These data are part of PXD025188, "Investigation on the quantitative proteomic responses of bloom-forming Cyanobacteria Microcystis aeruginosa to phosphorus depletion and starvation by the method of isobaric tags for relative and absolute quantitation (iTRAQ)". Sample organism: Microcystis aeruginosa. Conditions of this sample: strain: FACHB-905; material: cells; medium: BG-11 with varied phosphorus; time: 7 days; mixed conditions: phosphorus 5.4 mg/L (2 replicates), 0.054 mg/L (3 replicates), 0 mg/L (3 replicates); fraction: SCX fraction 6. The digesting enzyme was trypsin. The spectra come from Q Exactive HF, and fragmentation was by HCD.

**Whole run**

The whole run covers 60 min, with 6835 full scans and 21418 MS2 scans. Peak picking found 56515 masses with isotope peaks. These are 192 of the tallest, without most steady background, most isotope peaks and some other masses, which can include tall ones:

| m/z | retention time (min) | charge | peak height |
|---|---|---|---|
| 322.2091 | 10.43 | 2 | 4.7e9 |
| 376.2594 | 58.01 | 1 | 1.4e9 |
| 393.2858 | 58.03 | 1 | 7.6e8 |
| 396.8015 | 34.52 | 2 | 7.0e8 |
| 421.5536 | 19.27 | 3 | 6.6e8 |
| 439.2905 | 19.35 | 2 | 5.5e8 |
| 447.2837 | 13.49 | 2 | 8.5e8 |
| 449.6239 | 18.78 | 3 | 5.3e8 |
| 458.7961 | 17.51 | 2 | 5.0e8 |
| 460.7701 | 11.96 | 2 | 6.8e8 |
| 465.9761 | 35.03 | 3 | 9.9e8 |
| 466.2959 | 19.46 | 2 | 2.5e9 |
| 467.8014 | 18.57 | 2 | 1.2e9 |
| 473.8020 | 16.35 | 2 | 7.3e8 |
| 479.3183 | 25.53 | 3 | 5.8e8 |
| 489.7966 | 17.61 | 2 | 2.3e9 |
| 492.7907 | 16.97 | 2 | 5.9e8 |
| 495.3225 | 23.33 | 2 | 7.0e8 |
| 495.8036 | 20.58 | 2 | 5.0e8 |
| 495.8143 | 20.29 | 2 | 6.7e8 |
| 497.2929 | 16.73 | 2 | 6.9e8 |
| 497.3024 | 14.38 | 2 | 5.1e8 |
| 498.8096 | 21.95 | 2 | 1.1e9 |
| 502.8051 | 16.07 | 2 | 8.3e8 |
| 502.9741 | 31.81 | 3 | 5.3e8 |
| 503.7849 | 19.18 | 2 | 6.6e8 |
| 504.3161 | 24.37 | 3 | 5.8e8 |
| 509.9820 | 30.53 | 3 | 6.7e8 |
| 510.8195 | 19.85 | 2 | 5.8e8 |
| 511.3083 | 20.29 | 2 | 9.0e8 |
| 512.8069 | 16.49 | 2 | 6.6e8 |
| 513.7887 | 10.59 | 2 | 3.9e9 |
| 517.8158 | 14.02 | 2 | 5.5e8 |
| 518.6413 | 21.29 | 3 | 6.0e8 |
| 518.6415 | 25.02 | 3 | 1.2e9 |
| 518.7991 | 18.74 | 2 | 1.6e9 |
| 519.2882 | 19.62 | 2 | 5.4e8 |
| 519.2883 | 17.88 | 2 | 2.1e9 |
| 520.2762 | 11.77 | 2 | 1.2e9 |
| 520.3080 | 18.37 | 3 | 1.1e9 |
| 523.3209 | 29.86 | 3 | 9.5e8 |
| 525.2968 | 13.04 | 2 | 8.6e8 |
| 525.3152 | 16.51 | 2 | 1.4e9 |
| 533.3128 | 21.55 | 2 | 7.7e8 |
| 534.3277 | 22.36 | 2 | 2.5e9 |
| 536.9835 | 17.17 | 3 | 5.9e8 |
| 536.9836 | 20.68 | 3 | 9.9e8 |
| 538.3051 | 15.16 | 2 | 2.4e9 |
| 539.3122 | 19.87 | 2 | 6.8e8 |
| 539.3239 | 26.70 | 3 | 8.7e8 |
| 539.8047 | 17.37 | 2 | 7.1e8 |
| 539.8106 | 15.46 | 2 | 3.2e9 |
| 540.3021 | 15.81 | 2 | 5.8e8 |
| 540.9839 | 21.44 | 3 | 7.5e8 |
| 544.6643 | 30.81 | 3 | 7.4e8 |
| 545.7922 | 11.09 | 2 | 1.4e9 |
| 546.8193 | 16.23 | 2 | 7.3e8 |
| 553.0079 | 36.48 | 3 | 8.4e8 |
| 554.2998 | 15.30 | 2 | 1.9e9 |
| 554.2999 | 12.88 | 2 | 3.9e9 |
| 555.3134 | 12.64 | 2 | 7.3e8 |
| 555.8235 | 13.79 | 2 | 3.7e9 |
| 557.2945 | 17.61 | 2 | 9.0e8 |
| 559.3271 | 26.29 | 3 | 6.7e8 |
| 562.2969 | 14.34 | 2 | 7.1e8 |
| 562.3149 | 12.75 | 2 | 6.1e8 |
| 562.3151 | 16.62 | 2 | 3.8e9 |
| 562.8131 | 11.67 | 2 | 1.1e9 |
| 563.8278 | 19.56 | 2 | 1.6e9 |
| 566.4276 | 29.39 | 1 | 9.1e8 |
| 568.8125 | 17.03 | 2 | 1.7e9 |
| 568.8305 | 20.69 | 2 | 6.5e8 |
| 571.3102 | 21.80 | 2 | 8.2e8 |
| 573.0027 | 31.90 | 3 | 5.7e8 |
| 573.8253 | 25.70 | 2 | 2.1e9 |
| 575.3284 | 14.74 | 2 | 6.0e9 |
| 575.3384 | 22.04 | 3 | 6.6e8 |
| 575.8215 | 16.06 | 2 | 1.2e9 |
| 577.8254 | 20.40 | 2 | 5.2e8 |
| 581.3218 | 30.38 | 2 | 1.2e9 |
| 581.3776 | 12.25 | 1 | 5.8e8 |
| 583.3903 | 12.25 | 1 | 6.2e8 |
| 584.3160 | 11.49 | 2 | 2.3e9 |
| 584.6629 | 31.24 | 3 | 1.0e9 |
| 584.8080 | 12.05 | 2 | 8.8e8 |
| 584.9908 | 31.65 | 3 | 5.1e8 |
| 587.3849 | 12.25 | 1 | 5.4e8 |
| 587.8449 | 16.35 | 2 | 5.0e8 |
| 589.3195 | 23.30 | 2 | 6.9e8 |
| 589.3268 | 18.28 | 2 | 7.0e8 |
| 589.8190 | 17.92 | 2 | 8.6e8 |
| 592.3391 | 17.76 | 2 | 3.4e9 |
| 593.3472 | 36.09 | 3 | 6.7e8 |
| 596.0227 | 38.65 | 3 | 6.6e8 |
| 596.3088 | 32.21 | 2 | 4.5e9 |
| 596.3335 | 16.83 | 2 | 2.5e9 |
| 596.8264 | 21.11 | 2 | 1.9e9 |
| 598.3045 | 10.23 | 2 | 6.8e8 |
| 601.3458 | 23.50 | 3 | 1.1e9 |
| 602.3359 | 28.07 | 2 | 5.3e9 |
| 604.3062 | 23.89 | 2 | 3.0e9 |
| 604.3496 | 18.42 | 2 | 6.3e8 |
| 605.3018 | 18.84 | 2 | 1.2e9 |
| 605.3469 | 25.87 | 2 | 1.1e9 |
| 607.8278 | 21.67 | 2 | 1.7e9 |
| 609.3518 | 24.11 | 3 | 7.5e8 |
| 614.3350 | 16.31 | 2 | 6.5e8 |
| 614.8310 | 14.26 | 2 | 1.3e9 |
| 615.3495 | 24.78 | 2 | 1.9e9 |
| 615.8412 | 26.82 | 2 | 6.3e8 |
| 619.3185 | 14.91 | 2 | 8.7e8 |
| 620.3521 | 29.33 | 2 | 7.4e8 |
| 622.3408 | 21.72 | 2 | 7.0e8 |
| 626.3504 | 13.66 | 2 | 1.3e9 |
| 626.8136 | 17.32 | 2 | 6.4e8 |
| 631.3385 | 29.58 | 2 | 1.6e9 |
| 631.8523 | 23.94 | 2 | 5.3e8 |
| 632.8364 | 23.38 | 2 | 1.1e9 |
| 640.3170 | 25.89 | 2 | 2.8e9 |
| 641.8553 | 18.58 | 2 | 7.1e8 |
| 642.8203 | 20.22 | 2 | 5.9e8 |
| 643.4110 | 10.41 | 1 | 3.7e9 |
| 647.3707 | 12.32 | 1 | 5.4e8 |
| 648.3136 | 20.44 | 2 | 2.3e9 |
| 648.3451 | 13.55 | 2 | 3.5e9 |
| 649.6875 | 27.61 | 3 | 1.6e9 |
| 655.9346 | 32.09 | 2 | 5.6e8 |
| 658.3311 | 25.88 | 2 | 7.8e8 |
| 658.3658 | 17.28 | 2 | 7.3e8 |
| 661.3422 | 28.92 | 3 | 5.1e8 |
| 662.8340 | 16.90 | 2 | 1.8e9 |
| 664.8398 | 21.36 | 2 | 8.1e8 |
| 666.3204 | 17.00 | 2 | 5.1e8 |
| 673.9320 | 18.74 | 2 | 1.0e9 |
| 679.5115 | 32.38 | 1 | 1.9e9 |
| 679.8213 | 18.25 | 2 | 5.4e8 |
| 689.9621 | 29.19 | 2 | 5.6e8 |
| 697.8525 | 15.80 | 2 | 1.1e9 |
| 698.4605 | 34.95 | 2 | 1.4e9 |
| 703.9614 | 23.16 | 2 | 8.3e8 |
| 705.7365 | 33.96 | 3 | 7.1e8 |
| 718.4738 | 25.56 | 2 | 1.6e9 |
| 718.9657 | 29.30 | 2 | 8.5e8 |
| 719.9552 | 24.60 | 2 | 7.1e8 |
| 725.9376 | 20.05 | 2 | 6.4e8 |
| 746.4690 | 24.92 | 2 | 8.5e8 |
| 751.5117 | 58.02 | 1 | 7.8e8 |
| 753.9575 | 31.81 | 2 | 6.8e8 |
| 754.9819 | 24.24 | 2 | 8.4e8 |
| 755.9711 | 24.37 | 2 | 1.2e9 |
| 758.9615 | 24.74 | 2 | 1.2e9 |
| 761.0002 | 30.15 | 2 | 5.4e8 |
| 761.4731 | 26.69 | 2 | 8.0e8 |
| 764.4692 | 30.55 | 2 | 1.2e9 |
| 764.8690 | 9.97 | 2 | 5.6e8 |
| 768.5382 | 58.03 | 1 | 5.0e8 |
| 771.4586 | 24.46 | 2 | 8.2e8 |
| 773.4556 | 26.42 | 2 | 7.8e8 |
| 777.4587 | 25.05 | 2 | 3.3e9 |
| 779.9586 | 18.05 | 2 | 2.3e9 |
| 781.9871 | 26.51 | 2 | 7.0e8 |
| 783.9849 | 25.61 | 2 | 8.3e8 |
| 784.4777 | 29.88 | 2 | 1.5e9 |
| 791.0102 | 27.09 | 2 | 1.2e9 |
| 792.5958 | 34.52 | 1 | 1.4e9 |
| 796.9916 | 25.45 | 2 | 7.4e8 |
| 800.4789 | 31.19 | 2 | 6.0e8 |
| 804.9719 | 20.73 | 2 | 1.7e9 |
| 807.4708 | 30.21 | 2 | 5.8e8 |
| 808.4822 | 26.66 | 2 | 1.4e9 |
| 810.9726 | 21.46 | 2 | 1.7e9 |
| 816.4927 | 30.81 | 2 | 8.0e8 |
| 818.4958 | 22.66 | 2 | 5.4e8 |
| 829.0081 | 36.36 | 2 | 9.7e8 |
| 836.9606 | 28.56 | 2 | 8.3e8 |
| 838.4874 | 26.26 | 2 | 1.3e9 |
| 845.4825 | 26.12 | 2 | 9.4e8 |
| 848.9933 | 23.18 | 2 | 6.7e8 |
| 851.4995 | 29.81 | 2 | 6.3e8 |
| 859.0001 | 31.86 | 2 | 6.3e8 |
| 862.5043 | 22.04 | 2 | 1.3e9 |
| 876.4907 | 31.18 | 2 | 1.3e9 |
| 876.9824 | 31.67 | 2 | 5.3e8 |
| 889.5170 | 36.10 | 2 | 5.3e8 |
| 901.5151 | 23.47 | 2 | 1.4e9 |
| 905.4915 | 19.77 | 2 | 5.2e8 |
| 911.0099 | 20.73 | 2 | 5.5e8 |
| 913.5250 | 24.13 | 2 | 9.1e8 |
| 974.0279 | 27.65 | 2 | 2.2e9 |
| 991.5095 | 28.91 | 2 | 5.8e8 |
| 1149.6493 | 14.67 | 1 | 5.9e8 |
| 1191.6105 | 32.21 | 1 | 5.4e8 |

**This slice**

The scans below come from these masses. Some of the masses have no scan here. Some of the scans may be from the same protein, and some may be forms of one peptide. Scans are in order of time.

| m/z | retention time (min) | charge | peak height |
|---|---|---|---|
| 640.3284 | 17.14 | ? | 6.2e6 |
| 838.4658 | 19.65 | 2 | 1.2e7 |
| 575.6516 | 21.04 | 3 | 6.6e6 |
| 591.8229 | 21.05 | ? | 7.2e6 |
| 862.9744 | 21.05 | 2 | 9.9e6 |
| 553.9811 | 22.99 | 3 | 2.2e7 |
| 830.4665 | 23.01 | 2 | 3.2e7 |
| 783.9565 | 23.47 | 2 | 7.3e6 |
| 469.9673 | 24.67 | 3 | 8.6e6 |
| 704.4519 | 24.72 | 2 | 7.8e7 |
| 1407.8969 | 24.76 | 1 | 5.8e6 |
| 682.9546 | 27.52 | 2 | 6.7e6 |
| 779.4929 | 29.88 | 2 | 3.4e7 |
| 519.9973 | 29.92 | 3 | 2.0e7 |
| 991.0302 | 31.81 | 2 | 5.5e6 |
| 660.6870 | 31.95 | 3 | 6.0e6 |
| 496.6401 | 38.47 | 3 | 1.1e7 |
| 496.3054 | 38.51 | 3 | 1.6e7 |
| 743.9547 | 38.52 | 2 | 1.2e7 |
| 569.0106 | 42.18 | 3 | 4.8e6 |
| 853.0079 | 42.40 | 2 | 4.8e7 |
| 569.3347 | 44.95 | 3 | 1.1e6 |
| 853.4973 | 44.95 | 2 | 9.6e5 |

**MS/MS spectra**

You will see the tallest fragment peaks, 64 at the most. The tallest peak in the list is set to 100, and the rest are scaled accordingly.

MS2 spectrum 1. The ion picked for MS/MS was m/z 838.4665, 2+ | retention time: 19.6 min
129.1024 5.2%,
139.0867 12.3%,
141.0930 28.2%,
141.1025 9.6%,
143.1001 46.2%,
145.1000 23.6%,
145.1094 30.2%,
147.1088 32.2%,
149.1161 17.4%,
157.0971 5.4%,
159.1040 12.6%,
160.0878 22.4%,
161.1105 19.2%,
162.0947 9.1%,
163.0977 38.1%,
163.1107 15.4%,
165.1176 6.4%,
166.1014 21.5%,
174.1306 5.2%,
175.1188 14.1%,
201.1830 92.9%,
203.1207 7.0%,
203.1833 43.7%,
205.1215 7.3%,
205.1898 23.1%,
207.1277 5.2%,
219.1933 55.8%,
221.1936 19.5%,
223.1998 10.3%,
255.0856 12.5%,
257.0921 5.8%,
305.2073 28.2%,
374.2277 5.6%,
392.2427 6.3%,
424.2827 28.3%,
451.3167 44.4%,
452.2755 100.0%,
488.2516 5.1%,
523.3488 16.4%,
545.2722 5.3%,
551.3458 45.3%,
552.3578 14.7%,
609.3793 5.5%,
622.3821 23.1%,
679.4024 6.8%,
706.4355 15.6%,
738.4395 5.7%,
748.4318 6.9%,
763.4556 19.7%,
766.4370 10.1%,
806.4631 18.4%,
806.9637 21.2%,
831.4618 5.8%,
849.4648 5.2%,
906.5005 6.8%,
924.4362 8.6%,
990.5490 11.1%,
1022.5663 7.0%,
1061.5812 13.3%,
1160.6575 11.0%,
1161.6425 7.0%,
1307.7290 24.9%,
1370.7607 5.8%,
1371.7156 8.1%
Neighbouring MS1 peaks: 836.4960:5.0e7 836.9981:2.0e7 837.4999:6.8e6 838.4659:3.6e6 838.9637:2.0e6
Putative peptide: [iTRAQ8plex]-FVAGSM[Oxidation]GPGTK[iTRAQ8plex]
Estimated probability: 99%
Ion assignments: y1 at 451.32, y2 at 552.36, y3 at 609.38, y4 at 706.44, y5 at 763.46, b1 at 452.28, b2 at 551.35, b3 at 622.38, b4 at 679.40, b5 at 766.44, y8-CH4SO at 990.55, y9-CH4SO at 1061.58, b5-H2O at 748.43, b6-CH4SO at 849.46, a1 at 424.28, a2 at 523.35, a5 at 738.44, parent-CH4SO++ at 806.46, parent-CH4SO++ 13C at 806.96

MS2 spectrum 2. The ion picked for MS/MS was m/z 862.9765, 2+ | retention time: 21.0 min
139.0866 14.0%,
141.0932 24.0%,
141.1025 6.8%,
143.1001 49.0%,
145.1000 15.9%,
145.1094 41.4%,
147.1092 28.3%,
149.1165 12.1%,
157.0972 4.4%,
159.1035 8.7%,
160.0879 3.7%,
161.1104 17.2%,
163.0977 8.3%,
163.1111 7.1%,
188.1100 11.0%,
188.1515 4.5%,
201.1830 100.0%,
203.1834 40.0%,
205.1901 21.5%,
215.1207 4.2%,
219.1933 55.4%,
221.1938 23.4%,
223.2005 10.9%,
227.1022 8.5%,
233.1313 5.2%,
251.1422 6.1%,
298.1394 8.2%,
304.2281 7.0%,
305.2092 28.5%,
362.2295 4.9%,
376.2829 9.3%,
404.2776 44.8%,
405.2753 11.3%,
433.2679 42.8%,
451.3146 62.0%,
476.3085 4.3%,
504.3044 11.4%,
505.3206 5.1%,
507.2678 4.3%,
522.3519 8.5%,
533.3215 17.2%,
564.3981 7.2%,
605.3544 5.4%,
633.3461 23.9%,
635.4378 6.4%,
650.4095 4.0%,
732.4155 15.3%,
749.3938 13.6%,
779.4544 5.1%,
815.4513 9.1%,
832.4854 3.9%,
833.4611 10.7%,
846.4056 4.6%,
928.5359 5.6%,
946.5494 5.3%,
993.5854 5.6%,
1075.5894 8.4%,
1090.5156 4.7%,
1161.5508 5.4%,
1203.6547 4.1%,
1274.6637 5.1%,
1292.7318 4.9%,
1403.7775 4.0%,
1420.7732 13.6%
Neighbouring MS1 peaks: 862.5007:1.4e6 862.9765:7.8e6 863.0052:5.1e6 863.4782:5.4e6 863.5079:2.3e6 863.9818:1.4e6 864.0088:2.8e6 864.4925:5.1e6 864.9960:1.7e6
Putative peptide: [iTRAQ8plex]-VETDDPEAIK[iTRAQ8plex]
Estimated probability: 85%
Ion assignments: y1 at 451.31, y2 at 564.40, y3 at 635.44, b1 at 404.28, b2 at 533.32, b4 at 749.39, b7 at 1090.52, b8 at 1161.55, b5-H2O at 846.41, a1 at 376.28, a2 at 505.32, tag ion at 305.21

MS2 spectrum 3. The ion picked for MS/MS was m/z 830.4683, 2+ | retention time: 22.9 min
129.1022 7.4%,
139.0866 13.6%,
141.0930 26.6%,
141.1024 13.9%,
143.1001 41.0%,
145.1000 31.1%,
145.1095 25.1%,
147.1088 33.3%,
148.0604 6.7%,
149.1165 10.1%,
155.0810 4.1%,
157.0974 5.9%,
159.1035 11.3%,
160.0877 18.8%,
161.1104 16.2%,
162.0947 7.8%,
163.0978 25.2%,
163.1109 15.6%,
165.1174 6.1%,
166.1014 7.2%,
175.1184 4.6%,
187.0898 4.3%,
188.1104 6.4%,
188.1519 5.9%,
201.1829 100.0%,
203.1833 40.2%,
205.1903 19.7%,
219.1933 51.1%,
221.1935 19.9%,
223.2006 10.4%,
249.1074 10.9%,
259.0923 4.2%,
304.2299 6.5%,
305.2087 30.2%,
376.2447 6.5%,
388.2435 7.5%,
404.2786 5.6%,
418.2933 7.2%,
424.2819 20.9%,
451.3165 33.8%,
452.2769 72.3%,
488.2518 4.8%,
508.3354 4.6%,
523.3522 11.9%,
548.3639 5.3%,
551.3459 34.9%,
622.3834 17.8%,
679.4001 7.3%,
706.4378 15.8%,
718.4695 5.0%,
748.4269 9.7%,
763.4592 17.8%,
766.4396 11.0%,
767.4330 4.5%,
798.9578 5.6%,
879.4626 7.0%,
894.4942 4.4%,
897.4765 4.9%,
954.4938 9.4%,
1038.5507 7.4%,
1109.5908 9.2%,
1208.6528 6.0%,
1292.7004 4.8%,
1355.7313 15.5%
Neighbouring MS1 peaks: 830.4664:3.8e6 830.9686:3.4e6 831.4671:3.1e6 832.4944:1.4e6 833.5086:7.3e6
Compared with scan 1, this peptide measures about 16.00 Da lighter. Shared peaks include scan 1's b1, b2, b3, b4, b5, y1, y4 and y5.
Putative peptide: [iTRAQ8plex]-FVAGSMGPGTK[iTRAQ8plex]
Estimated probability: 99%
Ion assignments: y1 at 451.32, y4 at 706.44, y5 at 763.46, y6 at 894.49, y8 at 1038.55, y9 at 1109.59, y10 at 1208.65, b1 at 452.28, b2 at 551.35, b3 at 622.38, b4 at 679.40, b5 at 766.44, b6 at 897.48, b7 at 954.49, b5-H2O at 748.43, b6-H2O at 879.46, a1 at 424.28, a2 at 523.35, tag ion at 305.21

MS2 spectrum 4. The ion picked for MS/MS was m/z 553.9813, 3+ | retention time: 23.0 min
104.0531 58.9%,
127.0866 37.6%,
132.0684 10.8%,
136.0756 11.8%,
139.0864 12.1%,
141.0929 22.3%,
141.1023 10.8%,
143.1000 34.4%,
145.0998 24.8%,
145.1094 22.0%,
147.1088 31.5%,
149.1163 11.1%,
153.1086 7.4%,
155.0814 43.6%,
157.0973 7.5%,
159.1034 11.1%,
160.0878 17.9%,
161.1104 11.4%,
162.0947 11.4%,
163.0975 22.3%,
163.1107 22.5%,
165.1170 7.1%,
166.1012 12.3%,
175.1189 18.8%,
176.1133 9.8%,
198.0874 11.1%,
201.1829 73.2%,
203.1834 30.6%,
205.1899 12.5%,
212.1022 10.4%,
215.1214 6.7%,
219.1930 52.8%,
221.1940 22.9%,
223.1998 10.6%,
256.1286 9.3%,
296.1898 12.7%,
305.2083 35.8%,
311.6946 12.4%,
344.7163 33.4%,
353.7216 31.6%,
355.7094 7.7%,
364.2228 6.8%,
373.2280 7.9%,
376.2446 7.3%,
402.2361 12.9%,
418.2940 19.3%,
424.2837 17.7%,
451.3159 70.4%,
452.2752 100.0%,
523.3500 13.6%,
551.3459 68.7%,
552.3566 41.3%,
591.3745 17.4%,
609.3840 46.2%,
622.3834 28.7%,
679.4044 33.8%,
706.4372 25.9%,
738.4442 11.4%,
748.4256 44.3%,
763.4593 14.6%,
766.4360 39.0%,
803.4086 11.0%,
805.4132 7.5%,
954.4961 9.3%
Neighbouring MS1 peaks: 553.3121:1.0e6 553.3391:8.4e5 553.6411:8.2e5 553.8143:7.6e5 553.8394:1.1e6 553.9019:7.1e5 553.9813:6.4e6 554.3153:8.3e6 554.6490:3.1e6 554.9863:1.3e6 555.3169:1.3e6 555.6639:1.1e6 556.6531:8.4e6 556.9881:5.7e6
The same neutral mass as scan 3, at another charge and at about the same time. The peaks in common include that scan's b2, b3, b4, b5, b7, y1, y4 and y5.
Putative peptide: [iTRAQ8plex]-FVAGSMGPGTK[iTRAQ8plex]
Estimated probability: 99%
Ion assignments: y1 at 451.32, y3 at 609.38, y4 at 706.44, y4++ at 353.72, y5 at 763.46, b1 at 452.28, b2 at 551.35, b3 at 622.38, b4 at 679.40, b5 at 766.44, b7 at 954.50, y3-H2O at 591.37, y3-H2O++ at 296.19, y4-H2O++ at 344.72, y5-H2O++ at 373.23, b5-H2O at 748.43, a1 at 424.28, a2 at 523.35, a5 at 738.44, GP-CO internal at 127.09, GP internal at 155.08, GPG internal at 212.10, PGT internal at 256.13, imm M at 104.05, tag ion at 305.21

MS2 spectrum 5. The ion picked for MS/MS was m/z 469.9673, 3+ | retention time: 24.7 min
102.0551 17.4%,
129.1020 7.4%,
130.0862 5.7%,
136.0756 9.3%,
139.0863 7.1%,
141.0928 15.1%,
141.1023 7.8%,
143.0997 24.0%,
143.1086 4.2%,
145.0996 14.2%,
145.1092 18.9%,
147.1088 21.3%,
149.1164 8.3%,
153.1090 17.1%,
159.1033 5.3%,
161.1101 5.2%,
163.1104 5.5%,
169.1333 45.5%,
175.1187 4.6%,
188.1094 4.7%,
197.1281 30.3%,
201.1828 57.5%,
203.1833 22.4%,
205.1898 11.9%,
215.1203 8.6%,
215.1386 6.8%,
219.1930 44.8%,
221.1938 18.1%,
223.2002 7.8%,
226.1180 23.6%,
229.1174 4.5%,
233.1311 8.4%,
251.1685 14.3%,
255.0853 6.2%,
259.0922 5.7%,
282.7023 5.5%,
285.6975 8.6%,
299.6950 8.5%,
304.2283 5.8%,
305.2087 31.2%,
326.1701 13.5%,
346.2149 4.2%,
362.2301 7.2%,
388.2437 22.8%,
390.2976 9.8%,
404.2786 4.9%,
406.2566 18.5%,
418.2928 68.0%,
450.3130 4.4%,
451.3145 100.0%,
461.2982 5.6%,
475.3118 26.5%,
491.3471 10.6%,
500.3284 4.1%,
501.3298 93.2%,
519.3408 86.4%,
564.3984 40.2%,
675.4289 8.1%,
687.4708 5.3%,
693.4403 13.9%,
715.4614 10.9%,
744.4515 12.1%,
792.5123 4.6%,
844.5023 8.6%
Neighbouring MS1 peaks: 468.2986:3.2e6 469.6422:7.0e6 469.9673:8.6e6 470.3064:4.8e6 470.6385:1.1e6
Putative peptide: [iTRAQ8plex]-LTPVELK[iTRAQ8plex]
Estimated probability: 90%
Ion assignments: y1 at 451.31, y2 at 564.40, y2++ at 282.70, y3 at 693.44, y4 at 792.51, b1 at 418.29, b2 at 519.34, b4 at 715.46, b5 at 844.50, y3-H2O at 675.43, y4-NH3++ at 388.24, b2-H2O at 501.33, a1 at 390.30, a2 at 491.35, a4 at 687.47, PV-CO internal at 169.13, PV internal at 197.13, VE internal at 229.12, PVE internal at 326.17, imm E at 102.06, tag ion at 305.21

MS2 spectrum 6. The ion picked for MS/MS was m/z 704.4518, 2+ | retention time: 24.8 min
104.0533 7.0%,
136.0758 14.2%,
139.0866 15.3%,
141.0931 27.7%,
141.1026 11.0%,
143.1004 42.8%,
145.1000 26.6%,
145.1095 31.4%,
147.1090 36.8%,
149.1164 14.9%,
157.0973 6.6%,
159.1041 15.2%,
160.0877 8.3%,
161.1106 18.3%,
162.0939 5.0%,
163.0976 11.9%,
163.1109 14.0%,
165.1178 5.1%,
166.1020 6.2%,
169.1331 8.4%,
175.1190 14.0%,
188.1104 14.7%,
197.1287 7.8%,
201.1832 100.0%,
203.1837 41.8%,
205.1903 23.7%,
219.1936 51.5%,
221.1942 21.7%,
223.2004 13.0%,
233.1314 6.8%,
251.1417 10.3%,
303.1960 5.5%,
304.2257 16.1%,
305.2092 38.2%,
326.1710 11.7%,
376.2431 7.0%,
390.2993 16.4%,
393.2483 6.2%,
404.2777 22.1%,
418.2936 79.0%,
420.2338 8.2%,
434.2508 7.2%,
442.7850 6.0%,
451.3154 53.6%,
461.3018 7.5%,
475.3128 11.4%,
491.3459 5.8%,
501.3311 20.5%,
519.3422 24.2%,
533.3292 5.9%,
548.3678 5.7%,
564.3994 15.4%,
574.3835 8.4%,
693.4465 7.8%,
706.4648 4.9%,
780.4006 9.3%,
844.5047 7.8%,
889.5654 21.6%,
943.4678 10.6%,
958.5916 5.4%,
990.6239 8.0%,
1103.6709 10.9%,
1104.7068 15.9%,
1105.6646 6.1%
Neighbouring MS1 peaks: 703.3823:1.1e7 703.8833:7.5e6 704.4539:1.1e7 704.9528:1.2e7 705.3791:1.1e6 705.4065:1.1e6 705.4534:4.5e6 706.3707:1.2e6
The same neutral mass as scan 5, in a different charge state and at about the same time. Shared peaks include that scan's b1, b2, b5, y1, y2 and y3.
Putative peptide: [iTRAQ8plex]-LTPVELK[iTRAQ8plex]
Estimated probability: 95%
Ion assignments: y1 at 451.32, y2 at 564.40, y3 at 693.45, y5 at 889.57, y6 at 990.62, b1 at 418.29, b2 at 519.34, b5 at 844.50, b2-H2O at 501.33, a1 at 390.30, a2 at 491.35, PVE internal at 326.17, tag ion at 305.21

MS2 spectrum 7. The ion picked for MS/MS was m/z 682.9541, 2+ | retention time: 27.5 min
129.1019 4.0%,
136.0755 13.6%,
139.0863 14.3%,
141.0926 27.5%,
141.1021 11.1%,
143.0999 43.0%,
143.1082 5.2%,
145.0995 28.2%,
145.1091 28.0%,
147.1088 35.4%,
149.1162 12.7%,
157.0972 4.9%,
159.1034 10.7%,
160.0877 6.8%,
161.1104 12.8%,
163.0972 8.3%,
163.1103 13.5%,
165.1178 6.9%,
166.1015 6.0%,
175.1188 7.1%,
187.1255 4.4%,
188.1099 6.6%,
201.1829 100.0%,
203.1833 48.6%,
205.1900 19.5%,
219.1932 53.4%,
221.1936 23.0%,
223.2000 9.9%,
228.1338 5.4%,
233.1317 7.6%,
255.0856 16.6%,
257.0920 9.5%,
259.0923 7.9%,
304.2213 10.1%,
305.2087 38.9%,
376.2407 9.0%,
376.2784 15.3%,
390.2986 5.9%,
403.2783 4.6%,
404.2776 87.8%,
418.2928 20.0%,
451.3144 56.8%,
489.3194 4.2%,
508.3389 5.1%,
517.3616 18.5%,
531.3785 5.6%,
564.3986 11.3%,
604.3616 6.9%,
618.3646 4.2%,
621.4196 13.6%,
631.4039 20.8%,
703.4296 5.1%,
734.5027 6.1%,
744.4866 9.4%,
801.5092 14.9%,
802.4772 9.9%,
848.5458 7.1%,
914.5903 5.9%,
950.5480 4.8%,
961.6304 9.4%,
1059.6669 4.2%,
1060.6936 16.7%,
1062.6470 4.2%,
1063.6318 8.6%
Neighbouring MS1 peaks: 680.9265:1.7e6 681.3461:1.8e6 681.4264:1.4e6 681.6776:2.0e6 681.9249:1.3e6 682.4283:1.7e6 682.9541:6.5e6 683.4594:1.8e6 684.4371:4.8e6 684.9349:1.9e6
Putative peptide: [iTRAQ8plex]-VINLGIK[iTRAQ8plex]
Estimated probability: 99%
Ion assignments: y1 at 451.31, y2 at 564.40, y3 at 621.42, y4 at 734.50, y5 at 848.55, y6 at 961.63, b1 at 404.28, b2 at 517.36, b3 at 631.40, b4 at 744.49, b5 at 801.51, b6 at 914.59, tag ion at 305.21

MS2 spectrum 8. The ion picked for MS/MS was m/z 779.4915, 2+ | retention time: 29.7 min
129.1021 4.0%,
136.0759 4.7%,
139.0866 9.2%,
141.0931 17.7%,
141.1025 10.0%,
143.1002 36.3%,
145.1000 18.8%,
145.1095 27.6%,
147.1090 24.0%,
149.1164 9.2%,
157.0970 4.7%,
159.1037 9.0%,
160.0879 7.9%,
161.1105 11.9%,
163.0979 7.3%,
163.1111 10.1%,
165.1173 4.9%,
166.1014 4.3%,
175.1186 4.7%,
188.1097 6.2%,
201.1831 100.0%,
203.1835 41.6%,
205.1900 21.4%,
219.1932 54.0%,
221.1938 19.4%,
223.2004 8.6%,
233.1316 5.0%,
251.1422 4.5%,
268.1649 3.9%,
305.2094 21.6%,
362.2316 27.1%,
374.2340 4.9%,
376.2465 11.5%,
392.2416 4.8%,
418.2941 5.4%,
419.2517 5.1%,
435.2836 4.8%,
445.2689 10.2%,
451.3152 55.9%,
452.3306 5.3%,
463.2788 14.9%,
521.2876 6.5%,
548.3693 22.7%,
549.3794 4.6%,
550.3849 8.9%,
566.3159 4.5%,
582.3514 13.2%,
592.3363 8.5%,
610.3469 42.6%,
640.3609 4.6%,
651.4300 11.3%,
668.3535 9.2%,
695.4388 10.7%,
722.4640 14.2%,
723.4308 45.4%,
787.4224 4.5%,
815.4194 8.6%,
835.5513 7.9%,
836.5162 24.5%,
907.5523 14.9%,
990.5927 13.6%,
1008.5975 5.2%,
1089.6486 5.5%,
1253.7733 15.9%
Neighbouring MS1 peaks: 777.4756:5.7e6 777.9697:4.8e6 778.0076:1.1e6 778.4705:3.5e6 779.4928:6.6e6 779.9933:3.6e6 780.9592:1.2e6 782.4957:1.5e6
Putative peptide: [iTRAQ8plex]-GTFIIATVK[iTRAQ8plex]
Estimated probability: 99%
Ion assignments: y1 at 451.32, y2 at 550.38, y3 at 651.43, y4 at 722.46, y5 at 835.55, b1 at 362.23, b2 at 463.28, b3 at 610.35, b4 at 723.43, b5 at 836.52, b6 at 907.55, b7 at 1008.60, b2-H2O at 445.27, b3-H2O at 592.34, b7-H2O at 990.59, b8-H2O at 1089.65, a2 at 435.28, a3 at 582.35, a4 at 695.44, tag ion at 305.21

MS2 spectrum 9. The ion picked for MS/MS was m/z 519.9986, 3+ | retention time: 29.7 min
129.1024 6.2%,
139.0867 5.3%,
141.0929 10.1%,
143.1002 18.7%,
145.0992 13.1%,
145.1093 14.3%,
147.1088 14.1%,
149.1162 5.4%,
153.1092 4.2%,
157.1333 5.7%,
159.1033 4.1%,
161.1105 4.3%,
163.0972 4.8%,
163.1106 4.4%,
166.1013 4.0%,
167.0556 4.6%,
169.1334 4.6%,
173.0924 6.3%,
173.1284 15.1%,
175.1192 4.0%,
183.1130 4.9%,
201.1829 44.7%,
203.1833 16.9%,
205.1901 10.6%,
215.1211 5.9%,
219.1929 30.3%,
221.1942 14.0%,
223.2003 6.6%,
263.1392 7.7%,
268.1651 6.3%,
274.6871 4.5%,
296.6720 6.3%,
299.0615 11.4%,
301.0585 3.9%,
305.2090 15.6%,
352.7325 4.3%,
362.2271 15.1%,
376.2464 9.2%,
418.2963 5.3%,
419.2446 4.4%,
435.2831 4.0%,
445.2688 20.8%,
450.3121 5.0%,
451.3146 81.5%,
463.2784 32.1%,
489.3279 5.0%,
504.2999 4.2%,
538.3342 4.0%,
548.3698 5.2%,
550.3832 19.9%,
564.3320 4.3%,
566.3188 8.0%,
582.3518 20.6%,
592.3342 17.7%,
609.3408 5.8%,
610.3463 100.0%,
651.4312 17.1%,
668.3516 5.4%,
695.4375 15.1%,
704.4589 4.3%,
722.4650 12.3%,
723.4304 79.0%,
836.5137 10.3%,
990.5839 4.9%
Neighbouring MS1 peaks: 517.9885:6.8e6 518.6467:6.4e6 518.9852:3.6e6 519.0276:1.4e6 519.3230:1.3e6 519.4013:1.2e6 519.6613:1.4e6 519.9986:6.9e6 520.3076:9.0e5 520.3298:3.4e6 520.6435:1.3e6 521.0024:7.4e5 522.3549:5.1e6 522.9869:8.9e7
Same neutral mass as scan 8, at another charge and at about the same time. Shared peaks include scan 8's b2, b3, b4, b5, y1, y2, y3 and y4.
Putative peptide: [iTRAQ8plex]-GTFIIATVK[iTRAQ8plex]
Estimated probability: 99%
Ion assignments: y1 at 451.31, y2 at 550.38, y3 at 651.43, y4 at 722.47, b2 at 463.28, b3 at 610.35, b4 at 723.43, b5 at 836.51, y4-H2O at 704.46, y4-H2O++ at 352.73, b2-H2O at 445.27, b3-H2O at 592.33, b7-H2O at 990.58, a2 at 435.28, a3 at 582.35, a4 at 695.44, AT internal at 173.09, tag ion at 305.21

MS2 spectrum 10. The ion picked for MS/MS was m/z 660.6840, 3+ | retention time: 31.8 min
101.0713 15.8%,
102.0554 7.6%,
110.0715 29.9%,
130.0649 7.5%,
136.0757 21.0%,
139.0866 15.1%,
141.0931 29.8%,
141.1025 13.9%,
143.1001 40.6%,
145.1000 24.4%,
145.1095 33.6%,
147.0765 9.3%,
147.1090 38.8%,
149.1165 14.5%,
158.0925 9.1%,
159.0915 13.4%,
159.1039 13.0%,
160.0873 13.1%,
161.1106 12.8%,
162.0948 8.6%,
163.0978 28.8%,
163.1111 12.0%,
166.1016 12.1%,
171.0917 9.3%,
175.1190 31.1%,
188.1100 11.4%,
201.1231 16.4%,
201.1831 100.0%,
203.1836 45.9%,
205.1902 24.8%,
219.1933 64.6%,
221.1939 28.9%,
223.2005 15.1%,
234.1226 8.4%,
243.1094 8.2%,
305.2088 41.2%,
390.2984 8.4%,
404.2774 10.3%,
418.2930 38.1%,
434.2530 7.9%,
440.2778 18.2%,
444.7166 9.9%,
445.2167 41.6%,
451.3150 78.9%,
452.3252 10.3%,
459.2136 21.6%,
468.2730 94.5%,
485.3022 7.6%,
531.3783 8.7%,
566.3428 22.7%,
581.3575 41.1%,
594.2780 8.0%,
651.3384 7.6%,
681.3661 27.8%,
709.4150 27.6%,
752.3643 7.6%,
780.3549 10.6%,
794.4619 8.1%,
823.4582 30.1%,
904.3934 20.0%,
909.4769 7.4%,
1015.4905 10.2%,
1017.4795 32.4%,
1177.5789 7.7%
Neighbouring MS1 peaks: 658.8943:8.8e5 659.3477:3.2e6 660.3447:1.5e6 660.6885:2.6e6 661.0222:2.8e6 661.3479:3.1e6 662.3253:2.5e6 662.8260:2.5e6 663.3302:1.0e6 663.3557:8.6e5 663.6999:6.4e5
Putative peptide: [iTRAQ8plex]-YIQNFTDIDDK[iTRAQ8plex]
Estimated probability: 99%
Ion assignments: y1 at 451.32, y2 at 566.34, y3 at 681.37, y5 at 909.48, b1 at 468.27, b2 at 581.36, b3 at 709.42, b4 at 823.46, a1 at 440.28, imm Q at 101.07, imm Y at 136.08, tag ion at 305.21

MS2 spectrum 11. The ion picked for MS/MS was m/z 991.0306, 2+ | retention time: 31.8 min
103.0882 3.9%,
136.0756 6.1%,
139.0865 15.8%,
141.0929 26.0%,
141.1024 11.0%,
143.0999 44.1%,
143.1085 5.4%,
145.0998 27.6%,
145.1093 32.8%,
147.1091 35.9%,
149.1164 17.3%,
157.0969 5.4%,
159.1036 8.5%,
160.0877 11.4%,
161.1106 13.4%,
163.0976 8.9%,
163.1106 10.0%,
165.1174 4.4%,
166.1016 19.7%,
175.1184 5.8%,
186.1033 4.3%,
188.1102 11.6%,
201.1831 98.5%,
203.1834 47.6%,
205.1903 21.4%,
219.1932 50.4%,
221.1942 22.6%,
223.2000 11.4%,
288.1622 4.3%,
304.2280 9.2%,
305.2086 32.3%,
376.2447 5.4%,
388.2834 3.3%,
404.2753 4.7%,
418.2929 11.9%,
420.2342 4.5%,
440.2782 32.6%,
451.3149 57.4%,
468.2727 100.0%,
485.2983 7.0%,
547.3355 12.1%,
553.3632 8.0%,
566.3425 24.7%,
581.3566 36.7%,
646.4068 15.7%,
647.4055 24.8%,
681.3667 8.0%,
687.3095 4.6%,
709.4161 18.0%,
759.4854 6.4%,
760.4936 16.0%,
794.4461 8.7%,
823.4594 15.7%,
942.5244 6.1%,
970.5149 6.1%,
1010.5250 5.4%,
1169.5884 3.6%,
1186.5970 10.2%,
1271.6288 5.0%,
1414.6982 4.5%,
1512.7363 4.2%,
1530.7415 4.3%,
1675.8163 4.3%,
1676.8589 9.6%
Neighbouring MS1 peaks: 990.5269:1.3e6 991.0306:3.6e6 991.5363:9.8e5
Putative peptide: [iTRAQ8plex]-YIQNFTDIDDK[iTRAQ8plex] via the M+1 peak
Estimated probability: 99%
Ion assignments: y1 at 451.31, y2 at 566.34, y3 at 681.37, y4 at 794.45, y6 at 1010.53, y8 at 1271.63, b1 at 468.27, b2 at 581.36, b3 at 709.42, b4 at 823.46, b5 at 970.51, b7 at 1186.60, b9 at 1414.70, a1 at 440.28, a2 at 553.36, a5 at 942.52, imm Y at 136.08, tag ion at 305.21

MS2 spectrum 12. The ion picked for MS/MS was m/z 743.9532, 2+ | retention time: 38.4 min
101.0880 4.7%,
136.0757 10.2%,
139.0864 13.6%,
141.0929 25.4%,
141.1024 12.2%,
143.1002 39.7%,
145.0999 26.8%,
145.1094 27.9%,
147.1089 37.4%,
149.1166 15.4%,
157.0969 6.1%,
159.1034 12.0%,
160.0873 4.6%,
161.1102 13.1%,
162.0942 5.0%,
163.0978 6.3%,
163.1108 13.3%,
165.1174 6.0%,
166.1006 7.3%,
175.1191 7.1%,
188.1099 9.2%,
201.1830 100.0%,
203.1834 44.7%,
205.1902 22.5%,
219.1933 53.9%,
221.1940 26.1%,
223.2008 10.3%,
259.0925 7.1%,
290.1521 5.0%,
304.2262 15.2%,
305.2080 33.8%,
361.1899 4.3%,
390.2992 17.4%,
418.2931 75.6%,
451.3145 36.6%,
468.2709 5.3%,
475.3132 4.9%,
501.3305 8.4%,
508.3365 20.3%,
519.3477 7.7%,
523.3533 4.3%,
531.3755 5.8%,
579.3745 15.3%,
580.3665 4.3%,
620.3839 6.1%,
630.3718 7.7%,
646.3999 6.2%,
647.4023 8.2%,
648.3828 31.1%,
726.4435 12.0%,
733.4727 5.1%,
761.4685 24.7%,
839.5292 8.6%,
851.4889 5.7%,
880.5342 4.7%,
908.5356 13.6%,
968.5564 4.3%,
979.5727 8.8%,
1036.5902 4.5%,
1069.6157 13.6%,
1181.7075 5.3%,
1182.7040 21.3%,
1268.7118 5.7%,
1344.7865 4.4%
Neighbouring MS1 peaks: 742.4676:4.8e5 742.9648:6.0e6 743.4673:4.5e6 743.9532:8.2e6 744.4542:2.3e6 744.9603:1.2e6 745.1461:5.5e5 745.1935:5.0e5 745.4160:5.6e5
Putative peptide: [iTRAQ8plex]-LTELFAGK[iTRAQ8plex]
Estimated probability: 99%
Ion assignments: y1 at 451.31, y2 at 508.34, y3 at 579.37, y4 at 726.44, y5 at 839.53, y6 at 968.56, y7 at 1069.62, b1 at 418.29, b2 at 519.35, b3 at 648.38, b4 at 761.47, b5 at 908.54, b6 at 979.57, b7 at 1036.59, b2-H2O at 501.33, b3-H2O at 630.37, a1 at 390.30, a3 at 620.38, a4 at 733.47

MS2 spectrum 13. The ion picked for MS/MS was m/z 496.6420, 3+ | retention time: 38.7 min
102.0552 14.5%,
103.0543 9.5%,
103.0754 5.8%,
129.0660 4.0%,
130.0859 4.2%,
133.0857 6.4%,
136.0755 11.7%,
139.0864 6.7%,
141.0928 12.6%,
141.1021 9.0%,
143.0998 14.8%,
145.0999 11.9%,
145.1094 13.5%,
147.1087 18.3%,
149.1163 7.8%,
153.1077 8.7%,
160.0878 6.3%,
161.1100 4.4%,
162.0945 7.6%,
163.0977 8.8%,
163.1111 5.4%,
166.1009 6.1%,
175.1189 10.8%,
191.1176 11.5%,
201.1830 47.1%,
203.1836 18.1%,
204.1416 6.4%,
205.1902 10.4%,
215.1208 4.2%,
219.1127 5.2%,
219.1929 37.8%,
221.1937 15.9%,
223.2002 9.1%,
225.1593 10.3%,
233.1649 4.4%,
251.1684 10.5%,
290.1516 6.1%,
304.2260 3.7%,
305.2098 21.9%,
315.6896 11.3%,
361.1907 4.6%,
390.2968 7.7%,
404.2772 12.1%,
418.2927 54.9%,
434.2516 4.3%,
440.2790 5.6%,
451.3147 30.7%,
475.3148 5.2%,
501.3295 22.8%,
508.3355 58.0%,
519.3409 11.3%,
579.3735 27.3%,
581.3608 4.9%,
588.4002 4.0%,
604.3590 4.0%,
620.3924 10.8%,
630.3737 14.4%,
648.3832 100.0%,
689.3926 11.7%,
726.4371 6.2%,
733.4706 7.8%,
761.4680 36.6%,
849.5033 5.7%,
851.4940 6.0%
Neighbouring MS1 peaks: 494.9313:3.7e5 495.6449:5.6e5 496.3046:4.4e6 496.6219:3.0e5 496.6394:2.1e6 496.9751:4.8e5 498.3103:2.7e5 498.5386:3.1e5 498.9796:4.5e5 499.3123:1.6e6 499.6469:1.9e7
Putative peptide: [iTRAQ8plex]-LTELFAGK[iTRAQ8plex] via the M+1 peak
Estimated probability: 99%
Ion assignments: y1 at 451.31, y2 at 508.34, y3 at 579.37, y4 at 726.44, b1 at 418.29, b2 at 519.34, b3 at 648.38, b4 at 761.47, b2-H2O at 501.33, b3-H2O at 630.37, a1 at 390.30, a3 at 620.39, a4 at 733.47, AG internal at 129.07, FA-CO internal at 191.12, FA internal at 219.11, imm E at 102.06, tag ion at 305.21

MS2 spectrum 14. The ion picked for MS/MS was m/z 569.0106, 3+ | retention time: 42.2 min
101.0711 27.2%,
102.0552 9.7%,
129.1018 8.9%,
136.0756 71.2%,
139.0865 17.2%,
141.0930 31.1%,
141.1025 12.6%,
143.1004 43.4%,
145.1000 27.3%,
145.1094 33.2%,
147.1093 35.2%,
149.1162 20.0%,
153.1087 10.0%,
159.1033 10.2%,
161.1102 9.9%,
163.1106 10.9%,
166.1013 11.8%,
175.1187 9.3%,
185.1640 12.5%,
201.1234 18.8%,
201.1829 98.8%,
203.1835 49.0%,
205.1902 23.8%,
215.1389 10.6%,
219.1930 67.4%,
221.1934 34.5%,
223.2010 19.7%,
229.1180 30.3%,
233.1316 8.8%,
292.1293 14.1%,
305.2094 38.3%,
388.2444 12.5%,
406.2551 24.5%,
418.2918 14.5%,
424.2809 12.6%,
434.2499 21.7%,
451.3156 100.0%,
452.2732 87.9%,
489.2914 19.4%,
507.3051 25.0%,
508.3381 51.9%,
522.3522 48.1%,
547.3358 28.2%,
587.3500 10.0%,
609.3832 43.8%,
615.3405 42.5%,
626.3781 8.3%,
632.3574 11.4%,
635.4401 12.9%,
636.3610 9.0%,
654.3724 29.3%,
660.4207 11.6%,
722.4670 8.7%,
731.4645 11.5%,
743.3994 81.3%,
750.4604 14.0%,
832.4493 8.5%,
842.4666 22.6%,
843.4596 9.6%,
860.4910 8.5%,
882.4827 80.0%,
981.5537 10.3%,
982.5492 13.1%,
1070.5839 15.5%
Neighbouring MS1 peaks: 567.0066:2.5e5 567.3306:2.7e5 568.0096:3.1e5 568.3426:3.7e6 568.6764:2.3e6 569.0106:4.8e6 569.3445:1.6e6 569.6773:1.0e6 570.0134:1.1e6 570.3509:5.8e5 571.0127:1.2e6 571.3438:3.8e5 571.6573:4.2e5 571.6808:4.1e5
Putative peptide: [iTRAQ8plex]-FYQVLDLAK[iTRAQ8plex]
Estimated probability: 99%
Ion assignments: y1 at 451.32, y2 at 522.35, y3 at 635.44, y4 at 750.46, b2 at 615.34, b3 at 743.40, b4 at 842.47, b6 at 1070.58, a1 at 424.28, a2 at 587.35, imm Q at 101.07, imm Y at 136.08, tag ion at 305.21

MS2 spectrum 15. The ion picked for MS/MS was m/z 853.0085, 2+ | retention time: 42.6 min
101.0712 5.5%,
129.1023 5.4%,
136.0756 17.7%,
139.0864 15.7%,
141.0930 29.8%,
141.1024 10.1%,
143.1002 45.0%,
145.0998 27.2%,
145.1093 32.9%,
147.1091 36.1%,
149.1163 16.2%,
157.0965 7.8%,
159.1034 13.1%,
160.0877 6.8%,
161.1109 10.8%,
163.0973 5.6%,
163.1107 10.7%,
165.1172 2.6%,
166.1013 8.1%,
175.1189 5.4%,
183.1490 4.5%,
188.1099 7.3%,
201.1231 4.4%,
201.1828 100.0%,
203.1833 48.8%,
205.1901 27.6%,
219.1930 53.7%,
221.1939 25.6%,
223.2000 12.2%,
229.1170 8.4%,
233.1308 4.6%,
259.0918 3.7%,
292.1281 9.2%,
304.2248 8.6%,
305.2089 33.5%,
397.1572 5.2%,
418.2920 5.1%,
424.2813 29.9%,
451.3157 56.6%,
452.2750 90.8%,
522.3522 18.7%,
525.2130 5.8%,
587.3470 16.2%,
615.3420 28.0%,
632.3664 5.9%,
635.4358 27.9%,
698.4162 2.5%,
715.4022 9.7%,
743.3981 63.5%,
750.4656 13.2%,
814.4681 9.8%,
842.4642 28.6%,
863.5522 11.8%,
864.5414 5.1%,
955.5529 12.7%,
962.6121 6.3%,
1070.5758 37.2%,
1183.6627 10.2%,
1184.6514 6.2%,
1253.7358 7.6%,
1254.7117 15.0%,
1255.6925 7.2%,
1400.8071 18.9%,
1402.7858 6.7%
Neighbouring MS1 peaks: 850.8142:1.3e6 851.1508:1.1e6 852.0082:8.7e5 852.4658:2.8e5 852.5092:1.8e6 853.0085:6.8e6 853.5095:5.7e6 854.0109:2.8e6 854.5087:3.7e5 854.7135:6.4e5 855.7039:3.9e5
Same neutral mass as scan 14, at another charge and at about the same time. Recurring here: scan 14's b2, b3, b4, b6, y1, y2, y3 and y4.
Putative peptide: [iTRAQ8plex]-FYQVLDLAK[iTRAQ8plex]
Estimated probability: 99%
Ion assignments: y1 at 451.32, y2 at 522.35, y3 at 635.44, y4 at 750.47, y5 at 863.55, y6 at 962.61, y8 at 1253.74, b1 at 452.28, b2 at 615.34, b3 at 743.40, b4 at 842.46, b5 at 955.55, b6 at 1070.58, b7 at 1183.66, a1 at 424.28, a2 at 587.35, a3 at 715.40, a4 at 814.47, LD-CO internal at 201.12, LD internal at 229.12, YQ internal at 292.13, imm Q at 101.07, imm Y at 136.08, tag ion at 305.21

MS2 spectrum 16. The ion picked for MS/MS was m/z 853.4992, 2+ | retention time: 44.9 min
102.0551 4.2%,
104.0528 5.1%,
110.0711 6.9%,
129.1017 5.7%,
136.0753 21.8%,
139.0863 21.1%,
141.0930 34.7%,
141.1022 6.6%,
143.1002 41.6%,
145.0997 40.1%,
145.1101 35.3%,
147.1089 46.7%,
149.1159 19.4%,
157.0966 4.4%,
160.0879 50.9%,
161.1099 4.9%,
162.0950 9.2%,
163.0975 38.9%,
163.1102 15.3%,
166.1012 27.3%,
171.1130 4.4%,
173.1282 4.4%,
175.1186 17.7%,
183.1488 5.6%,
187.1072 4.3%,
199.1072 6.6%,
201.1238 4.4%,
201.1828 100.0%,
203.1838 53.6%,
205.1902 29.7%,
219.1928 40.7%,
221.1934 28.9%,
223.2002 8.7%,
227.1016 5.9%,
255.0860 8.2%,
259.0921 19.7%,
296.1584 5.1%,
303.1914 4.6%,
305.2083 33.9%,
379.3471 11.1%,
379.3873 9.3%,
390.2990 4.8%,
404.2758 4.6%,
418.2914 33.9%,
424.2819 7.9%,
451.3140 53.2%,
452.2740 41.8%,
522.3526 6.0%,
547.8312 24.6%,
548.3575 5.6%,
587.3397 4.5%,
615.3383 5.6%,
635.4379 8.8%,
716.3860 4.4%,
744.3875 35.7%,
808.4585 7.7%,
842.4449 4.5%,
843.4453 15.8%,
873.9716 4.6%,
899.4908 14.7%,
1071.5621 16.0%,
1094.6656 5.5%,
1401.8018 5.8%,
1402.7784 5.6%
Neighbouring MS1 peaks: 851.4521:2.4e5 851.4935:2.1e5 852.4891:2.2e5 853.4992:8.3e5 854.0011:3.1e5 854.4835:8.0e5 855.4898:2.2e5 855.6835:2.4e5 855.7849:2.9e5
Compared with scan 14, the neutral mass is about 0.97 Da heavier. Shared peaks include that scan's b2, y1, y2 and y3. Shifted by that mass: scan 14's b3 to 744.39, b4 to 843.45, b6 to 1071.56.
Putative peptide: [iTRAQ8plex]-FYQ[Deamidated]VLDLAK[iTRAQ8plex]
Estimated probability: 99%
Ion assignments: y1 at 451.31, y2 at 522.35, y3 at 635.44, b1 at 452.27, b2 at 615.34, b3 at 744.39, b4 at 843.45, b6 at 1071.56, a1 at 424.28, a2 at 587.34, a3 at 716.39, imm Y at 136.08, tag ion at 305.21

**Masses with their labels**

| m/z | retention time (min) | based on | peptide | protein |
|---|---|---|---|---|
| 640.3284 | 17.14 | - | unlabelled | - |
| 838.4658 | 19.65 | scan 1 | [iTRAQ8plex]-FVAGSM[Oxidation]GPGTK[iTRAQ8plex] | metH |
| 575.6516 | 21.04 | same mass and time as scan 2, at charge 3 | [iTRAQ8plex]-VETDDPEAIK[iTRAQ8plex] | cysS |
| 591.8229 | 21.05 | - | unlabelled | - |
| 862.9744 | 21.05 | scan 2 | [iTRAQ8plex]-VETDDPEAIK[iTRAQ8plex] | cysS |
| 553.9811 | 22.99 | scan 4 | [iTRAQ8plex]-FVAGSMGPGTK[iTRAQ8plex] | metH |
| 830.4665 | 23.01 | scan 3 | [iTRAQ8plex]-FVAGSMGPGTK[iTRAQ8plex] | metH |
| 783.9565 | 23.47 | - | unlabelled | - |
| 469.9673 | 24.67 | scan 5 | [iTRAQ8plex]-LTPVELK[iTRAQ8plex] | metH |
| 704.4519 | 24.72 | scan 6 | [iTRAQ8plex]-LTPVELK[iTRAQ8plex] | metH |
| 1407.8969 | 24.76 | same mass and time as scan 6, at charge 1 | [iTRAQ8plex]-LTPVELK[iTRAQ8plex] | metH |
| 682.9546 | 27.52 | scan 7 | [iTRAQ8plex]-VINLGIK[iTRAQ8plex] | metH |
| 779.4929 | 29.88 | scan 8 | [iTRAQ8plex]-GTFIIATVK[iTRAQ8plex] | metH |
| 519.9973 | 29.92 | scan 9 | [iTRAQ8plex]-GTFIIATVK[iTRAQ8plex] | metH |
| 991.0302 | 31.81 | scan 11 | [iTRAQ8plex]-YIQNFTDIDDK[iTRAQ8plex] via the M+1 peak | cysS |
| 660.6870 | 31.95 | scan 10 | [iTRAQ8plex]-YIQNFTDIDDK[iTRAQ8plex] | cysS |
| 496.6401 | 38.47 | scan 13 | [iTRAQ8plex]-LTELFAGK[iTRAQ8plex] via the M+1 peak | metH |
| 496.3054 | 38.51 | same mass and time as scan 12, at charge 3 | [iTRAQ8plex]-LTELFAGK[iTRAQ8plex] | metH |
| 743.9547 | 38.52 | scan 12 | [iTRAQ8plex]-LTELFAGK[iTRAQ8plex] | metH |
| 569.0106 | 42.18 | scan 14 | [iTRAQ8plex]-FYQVLDLAK[iTRAQ8plex] | metH |
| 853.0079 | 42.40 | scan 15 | [iTRAQ8plex]-FYQVLDLAK[iTRAQ8plex] | metH |
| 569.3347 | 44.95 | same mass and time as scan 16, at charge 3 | [iTRAQ8plex]-FYQ[Deamidated]VLDLAK[iTRAQ8plex] | metH |
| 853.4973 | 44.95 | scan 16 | [iTRAQ8plex]-FYQ[Deamidated]VLDLAK[iTRAQ8plex] | metH |

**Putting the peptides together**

- Scans 1, 3, 4, 5, 6, 7, 8, 9, 12, 13, 14, 15 and 16: 6 peptides of Methionine synthase (metH, B0JFV5). These scans cover residues 119-129, 270-276, 447-455, 617-624, 725-733 and 755-761 of its 1187 residues.
- Scans 2, 10 and 11: 2 peptides of Cysteine--tRNA ligase (cysS, B0JJL5). These scans cover residues 64-74 and 171-180 of its 480 residues.